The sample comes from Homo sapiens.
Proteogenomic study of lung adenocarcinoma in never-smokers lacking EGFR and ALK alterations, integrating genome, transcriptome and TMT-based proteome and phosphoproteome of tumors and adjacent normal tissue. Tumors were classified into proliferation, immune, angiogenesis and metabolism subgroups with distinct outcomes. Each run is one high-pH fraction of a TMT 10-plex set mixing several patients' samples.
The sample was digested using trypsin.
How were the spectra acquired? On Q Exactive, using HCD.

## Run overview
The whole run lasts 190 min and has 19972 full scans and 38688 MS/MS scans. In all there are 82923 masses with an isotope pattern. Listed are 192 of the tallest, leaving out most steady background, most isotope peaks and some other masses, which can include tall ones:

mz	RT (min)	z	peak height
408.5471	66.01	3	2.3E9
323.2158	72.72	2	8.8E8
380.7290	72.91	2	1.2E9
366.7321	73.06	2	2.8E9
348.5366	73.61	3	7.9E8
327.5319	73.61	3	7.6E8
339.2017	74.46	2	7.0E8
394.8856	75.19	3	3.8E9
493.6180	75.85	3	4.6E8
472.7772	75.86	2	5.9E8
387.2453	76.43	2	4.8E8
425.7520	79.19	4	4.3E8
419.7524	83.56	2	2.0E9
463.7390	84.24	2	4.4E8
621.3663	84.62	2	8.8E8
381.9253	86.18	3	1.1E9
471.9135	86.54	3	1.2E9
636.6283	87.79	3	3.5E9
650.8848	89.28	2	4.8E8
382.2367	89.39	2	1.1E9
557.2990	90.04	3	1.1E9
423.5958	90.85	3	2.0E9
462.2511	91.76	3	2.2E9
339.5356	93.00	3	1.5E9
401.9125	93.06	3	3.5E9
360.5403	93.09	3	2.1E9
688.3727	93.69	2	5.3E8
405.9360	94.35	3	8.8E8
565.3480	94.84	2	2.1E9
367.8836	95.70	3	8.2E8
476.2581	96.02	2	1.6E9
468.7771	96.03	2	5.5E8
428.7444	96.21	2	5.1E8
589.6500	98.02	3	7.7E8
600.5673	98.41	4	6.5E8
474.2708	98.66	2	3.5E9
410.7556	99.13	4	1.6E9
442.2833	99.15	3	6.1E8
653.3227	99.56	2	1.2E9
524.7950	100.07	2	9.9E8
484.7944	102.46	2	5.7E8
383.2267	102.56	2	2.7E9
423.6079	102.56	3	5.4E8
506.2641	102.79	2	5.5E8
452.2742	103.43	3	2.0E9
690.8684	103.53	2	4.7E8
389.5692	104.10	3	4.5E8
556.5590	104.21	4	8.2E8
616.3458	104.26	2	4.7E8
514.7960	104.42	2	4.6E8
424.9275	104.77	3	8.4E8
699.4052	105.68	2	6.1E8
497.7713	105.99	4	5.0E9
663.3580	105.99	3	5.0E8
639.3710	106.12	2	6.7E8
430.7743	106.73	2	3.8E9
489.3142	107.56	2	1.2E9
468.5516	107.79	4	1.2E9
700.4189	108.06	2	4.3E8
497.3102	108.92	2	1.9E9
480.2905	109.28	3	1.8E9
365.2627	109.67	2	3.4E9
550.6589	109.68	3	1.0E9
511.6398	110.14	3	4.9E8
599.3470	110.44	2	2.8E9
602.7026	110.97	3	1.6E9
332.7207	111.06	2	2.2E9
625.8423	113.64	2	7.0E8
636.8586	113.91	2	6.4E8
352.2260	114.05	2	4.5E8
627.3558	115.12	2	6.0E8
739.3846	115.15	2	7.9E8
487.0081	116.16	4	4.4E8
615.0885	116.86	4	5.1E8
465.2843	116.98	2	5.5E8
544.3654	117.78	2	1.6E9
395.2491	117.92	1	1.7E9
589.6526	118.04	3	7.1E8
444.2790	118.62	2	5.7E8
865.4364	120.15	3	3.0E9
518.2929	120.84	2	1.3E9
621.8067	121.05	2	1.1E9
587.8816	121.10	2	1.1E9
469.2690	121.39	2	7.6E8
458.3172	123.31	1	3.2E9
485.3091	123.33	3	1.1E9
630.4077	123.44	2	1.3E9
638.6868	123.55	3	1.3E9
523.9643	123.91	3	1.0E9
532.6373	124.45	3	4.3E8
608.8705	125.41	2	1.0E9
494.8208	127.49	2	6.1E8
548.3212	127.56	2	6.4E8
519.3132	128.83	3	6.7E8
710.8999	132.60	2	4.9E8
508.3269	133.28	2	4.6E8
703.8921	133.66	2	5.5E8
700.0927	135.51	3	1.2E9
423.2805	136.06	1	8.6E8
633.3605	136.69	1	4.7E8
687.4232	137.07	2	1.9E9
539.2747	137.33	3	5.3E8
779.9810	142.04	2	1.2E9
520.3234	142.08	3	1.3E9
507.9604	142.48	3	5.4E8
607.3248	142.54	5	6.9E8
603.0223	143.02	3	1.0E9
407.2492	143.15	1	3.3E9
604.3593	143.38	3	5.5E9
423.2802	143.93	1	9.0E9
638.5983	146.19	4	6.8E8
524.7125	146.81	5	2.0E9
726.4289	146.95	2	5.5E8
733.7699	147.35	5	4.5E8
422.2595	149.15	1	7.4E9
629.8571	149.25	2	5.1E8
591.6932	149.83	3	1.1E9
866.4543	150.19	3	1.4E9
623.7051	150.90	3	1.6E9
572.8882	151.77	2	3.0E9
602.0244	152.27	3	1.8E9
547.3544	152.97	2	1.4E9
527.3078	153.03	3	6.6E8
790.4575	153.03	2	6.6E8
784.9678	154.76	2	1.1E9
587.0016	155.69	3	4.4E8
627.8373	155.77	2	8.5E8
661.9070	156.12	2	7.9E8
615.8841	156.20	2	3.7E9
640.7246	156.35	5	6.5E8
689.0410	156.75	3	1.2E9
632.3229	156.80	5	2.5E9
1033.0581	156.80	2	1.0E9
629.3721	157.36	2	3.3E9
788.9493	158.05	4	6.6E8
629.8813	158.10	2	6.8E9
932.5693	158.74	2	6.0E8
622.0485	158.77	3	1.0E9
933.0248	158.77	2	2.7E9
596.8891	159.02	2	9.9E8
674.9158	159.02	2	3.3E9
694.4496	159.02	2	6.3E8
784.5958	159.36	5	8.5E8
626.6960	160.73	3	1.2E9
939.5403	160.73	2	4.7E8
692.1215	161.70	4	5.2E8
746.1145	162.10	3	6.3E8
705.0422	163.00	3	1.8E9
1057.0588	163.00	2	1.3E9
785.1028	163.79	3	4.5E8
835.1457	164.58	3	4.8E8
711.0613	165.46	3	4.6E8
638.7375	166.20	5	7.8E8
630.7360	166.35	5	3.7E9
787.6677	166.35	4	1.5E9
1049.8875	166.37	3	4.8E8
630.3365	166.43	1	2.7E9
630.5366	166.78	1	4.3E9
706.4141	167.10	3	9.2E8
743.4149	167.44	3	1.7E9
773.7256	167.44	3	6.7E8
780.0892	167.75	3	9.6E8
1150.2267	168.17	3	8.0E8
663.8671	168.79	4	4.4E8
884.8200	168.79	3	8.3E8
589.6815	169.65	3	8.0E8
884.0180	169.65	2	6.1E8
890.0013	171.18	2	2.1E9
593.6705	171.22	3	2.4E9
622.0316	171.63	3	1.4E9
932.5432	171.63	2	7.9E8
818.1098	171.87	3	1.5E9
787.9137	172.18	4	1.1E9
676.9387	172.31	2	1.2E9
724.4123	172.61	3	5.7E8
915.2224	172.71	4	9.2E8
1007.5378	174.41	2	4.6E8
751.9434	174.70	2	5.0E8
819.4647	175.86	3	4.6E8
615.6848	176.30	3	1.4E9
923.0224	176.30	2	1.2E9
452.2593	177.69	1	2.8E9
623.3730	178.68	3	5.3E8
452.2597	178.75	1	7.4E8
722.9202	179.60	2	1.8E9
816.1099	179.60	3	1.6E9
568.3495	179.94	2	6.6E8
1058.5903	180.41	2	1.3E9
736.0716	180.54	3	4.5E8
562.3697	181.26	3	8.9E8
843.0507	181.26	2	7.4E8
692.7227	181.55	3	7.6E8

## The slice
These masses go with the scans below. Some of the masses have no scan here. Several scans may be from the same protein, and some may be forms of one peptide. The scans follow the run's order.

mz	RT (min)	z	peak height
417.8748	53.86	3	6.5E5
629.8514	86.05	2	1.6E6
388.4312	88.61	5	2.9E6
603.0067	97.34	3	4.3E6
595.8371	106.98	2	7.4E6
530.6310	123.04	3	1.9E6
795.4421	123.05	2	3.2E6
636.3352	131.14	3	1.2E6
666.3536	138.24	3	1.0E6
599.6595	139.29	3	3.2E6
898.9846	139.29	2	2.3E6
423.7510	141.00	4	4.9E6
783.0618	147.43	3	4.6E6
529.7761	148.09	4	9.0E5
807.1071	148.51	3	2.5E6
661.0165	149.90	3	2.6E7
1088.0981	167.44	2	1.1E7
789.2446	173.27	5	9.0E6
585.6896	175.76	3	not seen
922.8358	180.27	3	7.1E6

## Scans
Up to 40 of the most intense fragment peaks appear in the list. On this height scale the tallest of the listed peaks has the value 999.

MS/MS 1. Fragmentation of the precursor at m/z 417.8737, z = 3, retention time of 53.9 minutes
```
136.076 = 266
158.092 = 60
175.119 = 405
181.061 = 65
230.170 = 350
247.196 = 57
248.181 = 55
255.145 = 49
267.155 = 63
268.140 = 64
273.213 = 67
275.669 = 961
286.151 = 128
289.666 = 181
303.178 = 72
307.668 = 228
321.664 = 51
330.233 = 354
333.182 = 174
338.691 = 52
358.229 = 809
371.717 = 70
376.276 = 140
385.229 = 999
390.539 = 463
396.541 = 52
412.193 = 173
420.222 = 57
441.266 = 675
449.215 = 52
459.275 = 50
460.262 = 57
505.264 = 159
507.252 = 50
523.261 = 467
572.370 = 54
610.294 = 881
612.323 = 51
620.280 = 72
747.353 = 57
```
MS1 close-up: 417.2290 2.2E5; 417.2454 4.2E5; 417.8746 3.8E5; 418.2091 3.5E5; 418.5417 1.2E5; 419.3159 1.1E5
Top candidate: [TMT6plex]-QM[Oxidation]HSGYQR
How sure: 0.99
Matched peaks: 136.076 [immonium Y] | 158.092 [y1-NH3] | 175.119 [y1] | 230.170 [tag ion] | 286.151 [y2-NH3] | 303.178 [y2] | 321.664 [b3^2+] | 330.233 [a1] | 358.229 [b1] | 396.541 [parent-CH4SO^3+] | 441.266 [b2-CH4SO] | 449.215 [y3-NH3] | 505.264 [b2] | 523.261 [y4] | 610.294 [y5] | 747.353 [y6]

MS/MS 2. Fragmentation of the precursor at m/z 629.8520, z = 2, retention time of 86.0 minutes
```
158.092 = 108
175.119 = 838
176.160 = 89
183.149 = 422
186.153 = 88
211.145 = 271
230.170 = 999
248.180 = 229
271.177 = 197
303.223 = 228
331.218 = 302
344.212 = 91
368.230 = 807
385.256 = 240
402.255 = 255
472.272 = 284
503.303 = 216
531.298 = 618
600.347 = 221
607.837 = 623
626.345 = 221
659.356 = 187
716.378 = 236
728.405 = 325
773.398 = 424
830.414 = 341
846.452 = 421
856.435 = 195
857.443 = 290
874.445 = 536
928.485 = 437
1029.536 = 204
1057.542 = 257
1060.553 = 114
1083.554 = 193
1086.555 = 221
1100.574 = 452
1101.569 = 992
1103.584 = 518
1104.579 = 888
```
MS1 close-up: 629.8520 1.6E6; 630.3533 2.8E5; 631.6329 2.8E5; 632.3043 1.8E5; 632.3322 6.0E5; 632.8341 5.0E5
Top candidate: [TMT6plex]-TAEQGGTPIR
How sure: 0.99
Matched peaks: 158.092 [y1-NH3] | 175.119 [y1] | 183.149 [PI-CO internal] | 211.145 [PI internal] | 230.170 [tag ion] | 271.177 [y2-NH3] | 303.223 [a1] | 331.218 [b1] | 368.230 [y3-NH3] | 385.256 [y3] | 402.255 [b2] | 503.303 [a3] | 531.298 [b3] | 600.347 [y6] | 659.356 [b4] | 716.378 [b5] | 728.405 [y7] | 773.398 [b6] | 846.452 [a7] | 856.435 [b7-H2O] | 857.443 [y8] | 874.445 [b7] | 928.485 [y9]

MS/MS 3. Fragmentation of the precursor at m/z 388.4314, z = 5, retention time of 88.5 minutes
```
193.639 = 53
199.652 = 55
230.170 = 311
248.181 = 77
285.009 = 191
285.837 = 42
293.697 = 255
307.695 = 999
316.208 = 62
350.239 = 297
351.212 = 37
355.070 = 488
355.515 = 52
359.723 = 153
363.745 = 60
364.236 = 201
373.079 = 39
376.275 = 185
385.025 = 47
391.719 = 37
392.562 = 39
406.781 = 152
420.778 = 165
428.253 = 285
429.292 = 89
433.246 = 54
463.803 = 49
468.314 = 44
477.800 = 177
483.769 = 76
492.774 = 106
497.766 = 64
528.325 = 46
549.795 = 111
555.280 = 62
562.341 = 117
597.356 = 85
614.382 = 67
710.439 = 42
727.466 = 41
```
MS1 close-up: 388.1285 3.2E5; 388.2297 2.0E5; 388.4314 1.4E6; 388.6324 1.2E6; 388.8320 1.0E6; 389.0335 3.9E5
Top candidate: [TMT6plex]-RVEILNEHRGEK[TMT6plex]
How sure: 0.99
Matched peaks: 193.639 [b1^2+] | 230.170 [tag ion] | 285.837 [y5^3+] | 307.695 [b3^2+] | 351.212 [y4-NH3^2+] | 359.723 [y4^2+] | 364.236 [b4^2+] | 376.275 [y1] | 385.025 [parent-NH3^5+] | 420.778 [b5^2+] | 428.253 [y5^2+] | 468.314 [b2-NH3] | 477.800 [b6^2+] | 483.769 [y6-H2O^2+] | 492.774 [y6^2+] | 549.795 [y7^2+] | 562.341 [y3] | 597.356 [b3-NH3] | 614.382 [b3] | 710.439 [b4-NH3] | 727.466 [b4]

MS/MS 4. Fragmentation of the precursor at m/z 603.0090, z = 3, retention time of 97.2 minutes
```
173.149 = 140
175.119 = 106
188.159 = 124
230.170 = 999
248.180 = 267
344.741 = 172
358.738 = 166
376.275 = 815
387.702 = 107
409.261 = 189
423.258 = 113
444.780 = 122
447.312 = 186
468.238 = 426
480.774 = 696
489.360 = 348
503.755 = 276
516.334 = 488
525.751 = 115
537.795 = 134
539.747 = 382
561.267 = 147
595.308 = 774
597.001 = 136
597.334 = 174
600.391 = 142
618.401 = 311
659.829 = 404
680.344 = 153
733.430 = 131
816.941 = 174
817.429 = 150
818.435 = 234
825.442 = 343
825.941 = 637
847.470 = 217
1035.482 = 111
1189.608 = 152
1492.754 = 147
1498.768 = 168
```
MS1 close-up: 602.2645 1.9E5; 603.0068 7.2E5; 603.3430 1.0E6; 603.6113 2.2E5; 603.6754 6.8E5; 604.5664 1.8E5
Top candidate: [TMT6plex]-K[TMT6plex]EEDNDEIK[TMT6plex]
How sure: 0.99
Matched peaks: 230.170 [tag ion] | 358.738 [b2^2+] | 376.275 [y1] | 423.258 [b3^2+] | 480.774 [b4^2+] | 489.360 [y2] | 537.795 [b5^2+] | 595.308 [b6^2+] | 597.001 [parent-H2O^3+] | 597.334 [parent-NH3^3+] | 600.391 [y3-H2O] | 618.401 [y3] | 659.829 [b7^2+] | 733.430 [y4] | 847.470 [y5] | 1189.608 [b6]

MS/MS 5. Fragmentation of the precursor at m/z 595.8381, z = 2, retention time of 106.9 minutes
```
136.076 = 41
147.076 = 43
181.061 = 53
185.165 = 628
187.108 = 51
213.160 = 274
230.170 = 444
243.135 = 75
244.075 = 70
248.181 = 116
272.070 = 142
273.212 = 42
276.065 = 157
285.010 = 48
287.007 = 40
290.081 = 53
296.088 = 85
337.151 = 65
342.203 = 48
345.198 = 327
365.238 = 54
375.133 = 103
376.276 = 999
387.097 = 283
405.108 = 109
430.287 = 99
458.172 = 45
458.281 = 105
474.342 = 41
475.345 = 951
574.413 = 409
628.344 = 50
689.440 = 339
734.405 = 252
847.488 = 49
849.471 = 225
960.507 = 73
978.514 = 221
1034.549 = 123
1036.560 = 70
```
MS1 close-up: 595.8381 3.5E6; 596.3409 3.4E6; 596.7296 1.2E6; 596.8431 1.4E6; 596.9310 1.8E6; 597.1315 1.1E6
Top candidate: VIEC[Carbamidomethyl]DVVK[TMT6plex]
How sure: 0.99
Matched peaks: 185.165 [a2] | 213.160 [b2] | 230.170 [tag ion] | 243.135 [IE internal] | 272.070 [EC[Carbamidomethyl]-H2O internal] | 276.065 [C[Carbamidomethyl]D internal] | 290.081 [EC[Carbamidomethyl] internal] | 342.203 [b3] | 375.133 [C[Carbamidomethyl]DV internal] | 376.276 [y1] | 387.097 [EC[Carbamidomethyl]D-H2O internal] | 405.108 [EC[Carbamidomethyl]D internal] | 475.345 [y2] | 574.413 [y3] | 689.440 [y4] | 849.471 [y5] | 960.507 [y6-H2O] | 978.514 [y6]

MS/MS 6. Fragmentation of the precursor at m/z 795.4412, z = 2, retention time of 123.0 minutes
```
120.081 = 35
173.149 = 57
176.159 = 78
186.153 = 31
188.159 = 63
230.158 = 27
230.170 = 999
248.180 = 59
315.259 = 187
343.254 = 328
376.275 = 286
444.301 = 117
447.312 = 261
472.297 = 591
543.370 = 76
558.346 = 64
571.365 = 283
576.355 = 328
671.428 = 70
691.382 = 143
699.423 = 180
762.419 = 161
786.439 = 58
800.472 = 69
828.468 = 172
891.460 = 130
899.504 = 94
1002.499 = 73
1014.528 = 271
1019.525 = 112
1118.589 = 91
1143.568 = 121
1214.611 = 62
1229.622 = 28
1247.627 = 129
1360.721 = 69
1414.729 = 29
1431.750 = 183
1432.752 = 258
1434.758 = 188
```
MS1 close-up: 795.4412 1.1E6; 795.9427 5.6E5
Top candidate: [TMT6plex]-LEVQEADEAK[TMT6plex]
How sure: 0.99
Matched peaks: 230.170 [tag ion] | 315.259 [a1] | 343.254 [b1] | 376.275 [y1] | 444.301 [a2] | 447.312 [y2] | 472.297 [b2] | 543.370 [a3] | 558.346 [y3-H2O] | 571.365 [b3] | 576.355 [y3] | 671.428 [a4] | 691.382 [y4] | 699.423 [b4] | 762.419 [y5] | 786.439 [parent-H2O^2+] | 800.472 [a5] | 828.468 [b5] | 891.460 [y6] | 899.504 [b6] | 1002.499 [y7-NH3] | 1014.528 [b7] | 1019.525 [y7] | 1118.589 [y8] | 1143.568 [b8] | 1214.611 [b9] | 1229.622 [y9-H2O] | 1247.627 [y9]

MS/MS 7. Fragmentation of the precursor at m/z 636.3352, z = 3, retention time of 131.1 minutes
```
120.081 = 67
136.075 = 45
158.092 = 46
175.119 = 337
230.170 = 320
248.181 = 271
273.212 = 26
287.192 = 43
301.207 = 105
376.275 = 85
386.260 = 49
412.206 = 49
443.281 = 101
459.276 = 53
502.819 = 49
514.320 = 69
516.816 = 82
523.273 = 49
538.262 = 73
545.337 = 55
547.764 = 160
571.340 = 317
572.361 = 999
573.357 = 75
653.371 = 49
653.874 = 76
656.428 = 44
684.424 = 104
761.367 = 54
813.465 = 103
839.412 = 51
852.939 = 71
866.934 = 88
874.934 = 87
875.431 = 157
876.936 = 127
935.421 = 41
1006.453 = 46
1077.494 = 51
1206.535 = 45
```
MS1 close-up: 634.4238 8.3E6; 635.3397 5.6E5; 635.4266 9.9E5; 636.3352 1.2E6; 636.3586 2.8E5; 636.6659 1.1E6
Top candidate: [TMT6plex]-GVGAGLEAAERESFER
How sure: 0.99
Matched peaks: 120.081 [immonium F] | 158.092 [y1-NH3] | 175.119 [y1] | 230.170 [tag ion] | 287.192 [b1] | 386.260 [b2] | 412.206 [y6^2+] | 443.281 [b3] | 514.320 [b4] | 538.262 [y4] | 547.764 [y9^2+] | 571.340 [b5] | 656.428 [a6] | 684.424 [b6] | 761.367 [y14^2+] | 813.465 [b7] | 866.934 [b15^2+] | 935.421 [y7-NH3] | 1006.453 [y8-NH3] | 1077.494 [y9-NH3] | 1206.535 [y10-NH3]

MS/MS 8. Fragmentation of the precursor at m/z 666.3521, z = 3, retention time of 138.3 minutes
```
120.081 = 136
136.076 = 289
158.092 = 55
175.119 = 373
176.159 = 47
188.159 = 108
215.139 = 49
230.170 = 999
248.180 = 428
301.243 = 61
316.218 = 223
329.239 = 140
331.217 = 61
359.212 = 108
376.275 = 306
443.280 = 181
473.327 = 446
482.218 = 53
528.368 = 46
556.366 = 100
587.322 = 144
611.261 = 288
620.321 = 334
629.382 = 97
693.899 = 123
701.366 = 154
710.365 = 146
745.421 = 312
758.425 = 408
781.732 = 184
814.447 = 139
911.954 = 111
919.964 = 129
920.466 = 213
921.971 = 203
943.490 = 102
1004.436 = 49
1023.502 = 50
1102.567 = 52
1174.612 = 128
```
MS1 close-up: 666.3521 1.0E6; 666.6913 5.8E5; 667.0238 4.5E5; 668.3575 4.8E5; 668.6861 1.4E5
Top candidate: [TMT6plex]-VNISDGVK[TMT6plex]DEFC[Carbamidomethyl]R
How sure: 0.90
Matched peaks: 120.081 [immonium F] | 158.092 [y1-NH3] | 175.119 [y1] | 230.170 [tag ion] | 301.243 [a1] | 329.239 [b1] | 443.280 [b2] | 482.218 [y3] | 528.368 [a3] | 556.366 [b3] | 611.261 [y4] | 620.321 [y8^2+] | 629.382 [DGVK[TMT6plex] internal] | 693.899 [b9^2+] | 758.425 [b5]

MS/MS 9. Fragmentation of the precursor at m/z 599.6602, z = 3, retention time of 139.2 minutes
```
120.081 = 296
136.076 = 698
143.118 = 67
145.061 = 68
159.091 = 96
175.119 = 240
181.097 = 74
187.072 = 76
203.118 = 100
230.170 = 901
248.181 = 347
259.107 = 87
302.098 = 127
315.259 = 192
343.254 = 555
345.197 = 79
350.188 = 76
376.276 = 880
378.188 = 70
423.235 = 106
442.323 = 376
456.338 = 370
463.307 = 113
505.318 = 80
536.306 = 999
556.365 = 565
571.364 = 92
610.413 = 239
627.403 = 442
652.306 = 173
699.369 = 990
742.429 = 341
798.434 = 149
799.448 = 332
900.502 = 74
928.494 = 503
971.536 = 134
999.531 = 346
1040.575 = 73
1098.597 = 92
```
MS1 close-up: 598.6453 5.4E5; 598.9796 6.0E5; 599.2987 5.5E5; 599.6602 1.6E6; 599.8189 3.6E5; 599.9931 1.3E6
Top candidate: [TMT6plex]-LVNAN[Deamidated]GEAVYC[Carbamidomethyl]K[TMT6plex]
How sure: 0.99
Matched peaks: 136.076 [immonium Y] | 187.072 [AN[Deamidated] internal] | 230.170 [tag ion] | 302.098 [N[Deamidated]GE internal] | 315.259 [a1] | 343.254 [b1] | 350.188 [y3^2+] | 376.276 [y1] | 442.323 [b2] | 536.306 [y2] | 556.365 [b3] | 627.403 [b4] | 699.369 [y3] | 742.429 [b5] | 798.434 [y4] | 799.448 [b6] | 900.502 [a7] | 928.494 [b7] | 971.536 [a8] | 999.531 [b8] | 1098.597 [b9]

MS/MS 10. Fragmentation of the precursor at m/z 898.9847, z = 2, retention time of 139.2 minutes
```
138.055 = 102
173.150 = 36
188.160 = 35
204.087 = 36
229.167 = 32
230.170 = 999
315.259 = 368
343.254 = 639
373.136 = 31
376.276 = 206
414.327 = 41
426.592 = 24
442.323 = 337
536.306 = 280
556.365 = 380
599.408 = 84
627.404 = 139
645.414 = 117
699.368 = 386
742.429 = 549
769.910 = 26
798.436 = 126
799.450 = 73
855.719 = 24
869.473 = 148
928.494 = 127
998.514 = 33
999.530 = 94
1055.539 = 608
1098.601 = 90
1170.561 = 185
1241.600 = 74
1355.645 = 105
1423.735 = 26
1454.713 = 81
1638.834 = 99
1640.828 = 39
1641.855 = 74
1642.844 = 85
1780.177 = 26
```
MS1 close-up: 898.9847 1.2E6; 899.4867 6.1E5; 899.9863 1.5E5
The same neutral mass as scan 9, in a different charge state and at about the same time. Shared peaks include that scan's b6, b7, b8, b9, y1, y2, y3 and y4.
Top candidate: [TMT6plex]-LVNAN[Deamidated]GEAVYC[Carbamidomethyl]K[TMT6plex]
How sure: 0.99
Matched peaks: 230.170 [tag ion] | 315.259 [a1] | 343.254 [b1] | 373.136 [AN[Deamidated]GE internal] | 376.276 [y1] | 414.327 [a2] | 442.323 [b2] | 536.306 [y2] | 556.365 [b3] | 599.408 [a4] | 627.404 [b4] | 699.368 [y3] | 742.429 [b5] | 798.436 [y4] | 799.450 [b6] | 869.473 [y5] | 928.494 [b7] | 998.514 [y6] | 999.530 [b8] | 1055.539 [y7] | 1098.601 [b9] | 1170.561 [y8] | 1241.600 [y9] | 1355.645 [y10] | 1454.713 [y11]

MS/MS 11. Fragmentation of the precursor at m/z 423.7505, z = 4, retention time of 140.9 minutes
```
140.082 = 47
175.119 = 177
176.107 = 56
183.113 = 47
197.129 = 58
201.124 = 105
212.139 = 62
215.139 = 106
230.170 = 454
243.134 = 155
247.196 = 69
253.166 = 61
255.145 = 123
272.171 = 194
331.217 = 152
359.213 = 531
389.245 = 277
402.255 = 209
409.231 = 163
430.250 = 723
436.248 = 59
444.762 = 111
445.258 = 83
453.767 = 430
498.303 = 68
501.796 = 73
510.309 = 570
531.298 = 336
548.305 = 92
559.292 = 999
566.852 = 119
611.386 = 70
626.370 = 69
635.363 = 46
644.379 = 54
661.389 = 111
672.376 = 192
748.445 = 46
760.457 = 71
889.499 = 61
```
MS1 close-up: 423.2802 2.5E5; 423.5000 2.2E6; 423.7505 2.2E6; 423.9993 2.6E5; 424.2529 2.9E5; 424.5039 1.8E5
Top candidate: [TMT6plex]-EAEILEVLRHPR picked at isotope +1
How sure: 0.99
Matched peaks: 175.119 [y1] | 215.139 [EI-CO internal] | 230.170 [tag ion] | 243.134 [EI internal] | 255.145 [y2-NH3] | 272.171 [y2] | 331.217 [a1] | 359.213 [b1] | 389.245 [y6^2+] | 402.255 [a2] | 409.231 [y3] | 430.250 [b2] | 444.762 [y7-H2O^2+] | 445.258 [y7-NH3^2+] | 453.767 [y7^2+] | 498.303 [EVLR internal] | 501.796 [y8-NH3^2+] | 510.309 [y8^2+] | 531.298 [a3] | 548.305 [y4-NH3] | 559.292 [b3] | 566.852 [y9^2+] | 644.379 [a4] | 661.389 [y5-NH3] | 672.376 [b4] | 760.457 [y6-NH3] | 889.499 [y7-NH3]

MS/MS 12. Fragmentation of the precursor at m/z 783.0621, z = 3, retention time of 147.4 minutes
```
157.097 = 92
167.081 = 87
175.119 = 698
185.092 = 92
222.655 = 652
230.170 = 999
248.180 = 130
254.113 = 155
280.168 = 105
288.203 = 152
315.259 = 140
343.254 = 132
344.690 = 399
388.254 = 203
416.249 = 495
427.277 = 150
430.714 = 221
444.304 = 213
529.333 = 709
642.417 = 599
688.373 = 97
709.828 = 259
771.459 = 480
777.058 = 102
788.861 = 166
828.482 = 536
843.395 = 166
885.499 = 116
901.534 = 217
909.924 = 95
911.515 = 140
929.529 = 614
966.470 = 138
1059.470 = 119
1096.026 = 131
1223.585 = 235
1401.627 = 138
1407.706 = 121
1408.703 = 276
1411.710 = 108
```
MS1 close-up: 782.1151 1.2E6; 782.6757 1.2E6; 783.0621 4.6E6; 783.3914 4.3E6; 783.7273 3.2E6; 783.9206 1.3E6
Top candidate: [TMT6plex]-WLLEGTPSSASEGDEDLRR
How sure: 0.99
Matched peaks: 157.097 [PS-CO internal] | 167.081 [PS-H2O internal] | 175.119 [y1] | 185.092 [PS internal] | 222.655 [y3^2+] | 230.170 [tag ion] | 280.168 [y4^2+] | 344.690 [y5^2+] | 388.254 [a1] | 416.249 [b1] | 427.277 [y3-NH3] | 430.714 [y7^2+] | 444.304 [y3] | 529.333 [b2] | 642.417 [b3] | 688.373 [y5] | 709.828 [y13^2+] | 771.459 [b4] | 777.058 [parent-H2O^3+] | 788.861 [y15^2+] | 828.482 [b5] | 843.395 [y7-NH3] | 901.534 [a6] | 909.924 [y17^2+] | 911.515 [b6-H2O] | 929.529 [b6] | 966.470 [y18^2+] | 1059.470 [y9-NH3] | 1401.627 [y13-NH3]

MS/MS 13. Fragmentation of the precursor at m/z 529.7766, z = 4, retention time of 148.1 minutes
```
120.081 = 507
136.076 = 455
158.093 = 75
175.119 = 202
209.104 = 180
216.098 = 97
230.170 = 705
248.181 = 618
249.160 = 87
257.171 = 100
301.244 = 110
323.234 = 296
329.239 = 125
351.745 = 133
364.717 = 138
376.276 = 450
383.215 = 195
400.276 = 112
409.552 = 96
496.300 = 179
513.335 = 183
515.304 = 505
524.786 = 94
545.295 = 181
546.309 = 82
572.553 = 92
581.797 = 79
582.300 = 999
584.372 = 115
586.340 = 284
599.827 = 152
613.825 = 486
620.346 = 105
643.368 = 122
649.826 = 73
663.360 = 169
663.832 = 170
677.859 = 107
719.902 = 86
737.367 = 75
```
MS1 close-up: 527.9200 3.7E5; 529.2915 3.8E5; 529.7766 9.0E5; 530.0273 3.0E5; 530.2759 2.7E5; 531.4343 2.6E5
Top candidate: [TMT6plex]-K[TMT6plex]WC[Carbamidomethyl]DDYFFIAHR
How sure: 0.99
Matched peaks: 120.081 [immonium F] | 136.076 [immonium Y] | 158.093 [y1-NH3] | 175.119 [y1] | 230.170 [tag ion] | 383.215 [y3] | 496.300 [y4] | 524.786 [b4^2+] | 582.300 [b5^2+] | 643.368 [y5] | 663.832 [b6^2+] | 737.367 [b7^2+]

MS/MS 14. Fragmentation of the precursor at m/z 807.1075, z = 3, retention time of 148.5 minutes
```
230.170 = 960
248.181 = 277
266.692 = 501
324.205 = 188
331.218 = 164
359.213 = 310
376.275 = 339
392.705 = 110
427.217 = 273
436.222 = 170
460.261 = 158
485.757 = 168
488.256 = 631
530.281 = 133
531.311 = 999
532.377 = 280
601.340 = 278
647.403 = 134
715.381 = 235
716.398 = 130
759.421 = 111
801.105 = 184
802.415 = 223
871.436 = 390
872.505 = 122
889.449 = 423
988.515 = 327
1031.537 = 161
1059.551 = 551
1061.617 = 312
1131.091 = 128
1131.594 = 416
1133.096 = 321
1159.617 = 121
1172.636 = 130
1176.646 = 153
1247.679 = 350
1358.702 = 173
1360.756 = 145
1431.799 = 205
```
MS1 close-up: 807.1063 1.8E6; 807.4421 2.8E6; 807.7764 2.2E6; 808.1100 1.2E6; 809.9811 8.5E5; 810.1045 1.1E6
Top candidate: [TMT6plex]-EELNSSVAIADTALEDRK[TMT6plex]
How sure: 0.99
Matched peaks: 230.170 [tag ion] | 266.692 [y2^2+] | 324.205 [y3^2+] | 331.218 [a1] | 359.213 [b1] | 376.275 [y1] | 460.261 [a2] | 488.256 [b2] | 531.311 [y7^2+] | 532.377 [y2] | 601.340 [b3] | 647.403 [y3] | 715.381 [b4] | 716.398 [y11^2+] | 759.421 [y4-NH3] | 801.105 [parent-H2O^3+] | 802.415 [b5] | 871.436 [b6-H2O] | 872.505 [y5-NH3] | 889.449 [b6] | 988.515 [b7] | 1059.551 [b8] | 1061.617 [y7] | 1159.617 [y8-NH3] | 1172.636 [b9] | 1176.646 [y8] | 1247.679 [y9] | 1358.702 [b11] | 1360.756 [y10] | 1431.799 [y11]

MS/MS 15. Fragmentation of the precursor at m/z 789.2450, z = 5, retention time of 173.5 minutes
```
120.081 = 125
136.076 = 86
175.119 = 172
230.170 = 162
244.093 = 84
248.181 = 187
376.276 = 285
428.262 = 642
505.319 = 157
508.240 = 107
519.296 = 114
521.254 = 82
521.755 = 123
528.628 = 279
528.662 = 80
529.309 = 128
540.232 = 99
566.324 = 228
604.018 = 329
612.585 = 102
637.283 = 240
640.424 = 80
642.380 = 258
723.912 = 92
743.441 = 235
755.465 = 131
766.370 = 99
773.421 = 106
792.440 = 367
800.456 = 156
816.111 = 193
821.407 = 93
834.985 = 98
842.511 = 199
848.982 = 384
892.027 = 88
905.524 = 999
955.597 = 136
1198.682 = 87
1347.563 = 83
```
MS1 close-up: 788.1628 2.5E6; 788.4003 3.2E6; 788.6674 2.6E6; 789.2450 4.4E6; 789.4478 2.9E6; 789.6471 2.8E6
Top candidate: unknown

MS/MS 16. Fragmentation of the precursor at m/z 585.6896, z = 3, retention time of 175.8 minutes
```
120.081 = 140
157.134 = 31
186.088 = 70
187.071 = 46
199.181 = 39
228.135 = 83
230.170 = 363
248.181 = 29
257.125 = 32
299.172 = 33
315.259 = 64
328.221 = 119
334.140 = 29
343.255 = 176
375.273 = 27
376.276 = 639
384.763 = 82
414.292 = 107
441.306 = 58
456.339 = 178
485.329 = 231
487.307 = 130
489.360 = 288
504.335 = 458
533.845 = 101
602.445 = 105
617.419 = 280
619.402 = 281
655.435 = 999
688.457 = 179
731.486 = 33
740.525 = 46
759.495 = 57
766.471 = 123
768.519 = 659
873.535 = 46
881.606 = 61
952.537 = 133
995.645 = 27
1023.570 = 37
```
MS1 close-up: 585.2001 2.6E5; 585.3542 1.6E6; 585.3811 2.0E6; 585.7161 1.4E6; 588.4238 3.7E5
Top candidate: [TMT6plex]-IIYFADAELLK[TMT6plex] picked at isotope +1
How sure: 0.99
Matched peaks: 120.081 [immonium F] | 230.170 [tag ion] | 315.259 [a1] | 334.140 [FAD internal] | 343.255 [b1] | 376.276 [y1] | 456.339 [b2] | 489.360 [y2] | 602.445 [y3] | 619.402 [b3] | 731.486 [y4] | 766.471 [b4] | 952.537 [b6] | 1023.570 [b7]

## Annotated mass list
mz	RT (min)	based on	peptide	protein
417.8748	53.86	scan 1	[TMT6plex]-QM[Oxidation]HSGYQR	RBM14
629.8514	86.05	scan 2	[TMT6plex]-TAEQGGTPIR	VPS13D
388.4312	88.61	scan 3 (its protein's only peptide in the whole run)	[TMT6plex]-RVEILNEHRGEK[TMT6plex]	SMC4 (rests on one peptide)
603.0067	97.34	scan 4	[TMT6plex]-K[TMT6plex]EEDNDEIK[TMT6plex]	CHORDC1
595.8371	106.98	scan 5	VIEC[Carbamidomethyl]DVVK[TMT6plex]	RBM14
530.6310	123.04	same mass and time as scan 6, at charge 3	[TMT6plex]-LEVQEADEAK[TMT6plex]	VARS1
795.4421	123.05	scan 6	[TMT6plex]-LEVQEADEAK[TMT6plex]	VARS1
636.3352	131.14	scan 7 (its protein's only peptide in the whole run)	[TMT6plex]-GVGAGLEAAERESFER	HIP1 (rests on one peptide)
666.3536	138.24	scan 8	[TMT6plex]-VNISDGVK[TMT6plex]DEFC[Carbamidomethyl]R	SRBD1
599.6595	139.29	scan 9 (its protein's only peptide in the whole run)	[TMT6plex]-LVNAN[Deamidated]GEAVYC[Carbamidomethyl]K[TMT6plex]	CAT (rests on one peptide)
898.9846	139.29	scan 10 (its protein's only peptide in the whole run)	[TMT6plex]-LVNAN[Deamidated]GEAVYC[Carbamidomethyl]K[TMT6plex]	CAT (rests on one peptide)
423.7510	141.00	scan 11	[TMT6plex]-EAEILEVLRHPR picked at isotope +1	CPOX
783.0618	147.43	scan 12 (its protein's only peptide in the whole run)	[TMT6plex]-WLLEGTPSSASEGDEDLRR	PALM (rests on one peptide)
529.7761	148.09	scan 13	[TMT6plex]-K[TMT6plex]WC[Carbamidomethyl]DDYFFIAHR	CPOX
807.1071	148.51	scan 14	[TMT6plex]-EELNSSVAIADTALEDRK[TMT6plex]	SRBD1
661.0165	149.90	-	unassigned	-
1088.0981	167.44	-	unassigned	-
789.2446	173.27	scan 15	unassigned	-
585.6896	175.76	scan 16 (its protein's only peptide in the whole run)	[TMT6plex]-IIYFADAELLK[TMT6plex] picked at isotope +1	TRIP12 (rests on one peptide)
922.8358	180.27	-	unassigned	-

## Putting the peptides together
- Scans 1 and 5: 2 peptides of RNA-binding protein 14 (RBM14, Q96PK6). These scans cover residues 105-112 and 660-667 of its 669 residues.
- Scans 8 and 14: 2 peptides of S1 RNA-binding domain-containing protein 1 (SRBD1, Q8N5C6). These scans cover residues 85-102 and 452-464 of its 995 residues.
- Scans 11 and 13: 2 peptides of Oxygen-dependent coproporphyrinogen-III oxidase, mitochondrial (CPOX, P36551). These scans cover residues 317-328 and 439-450 of its 454 residues.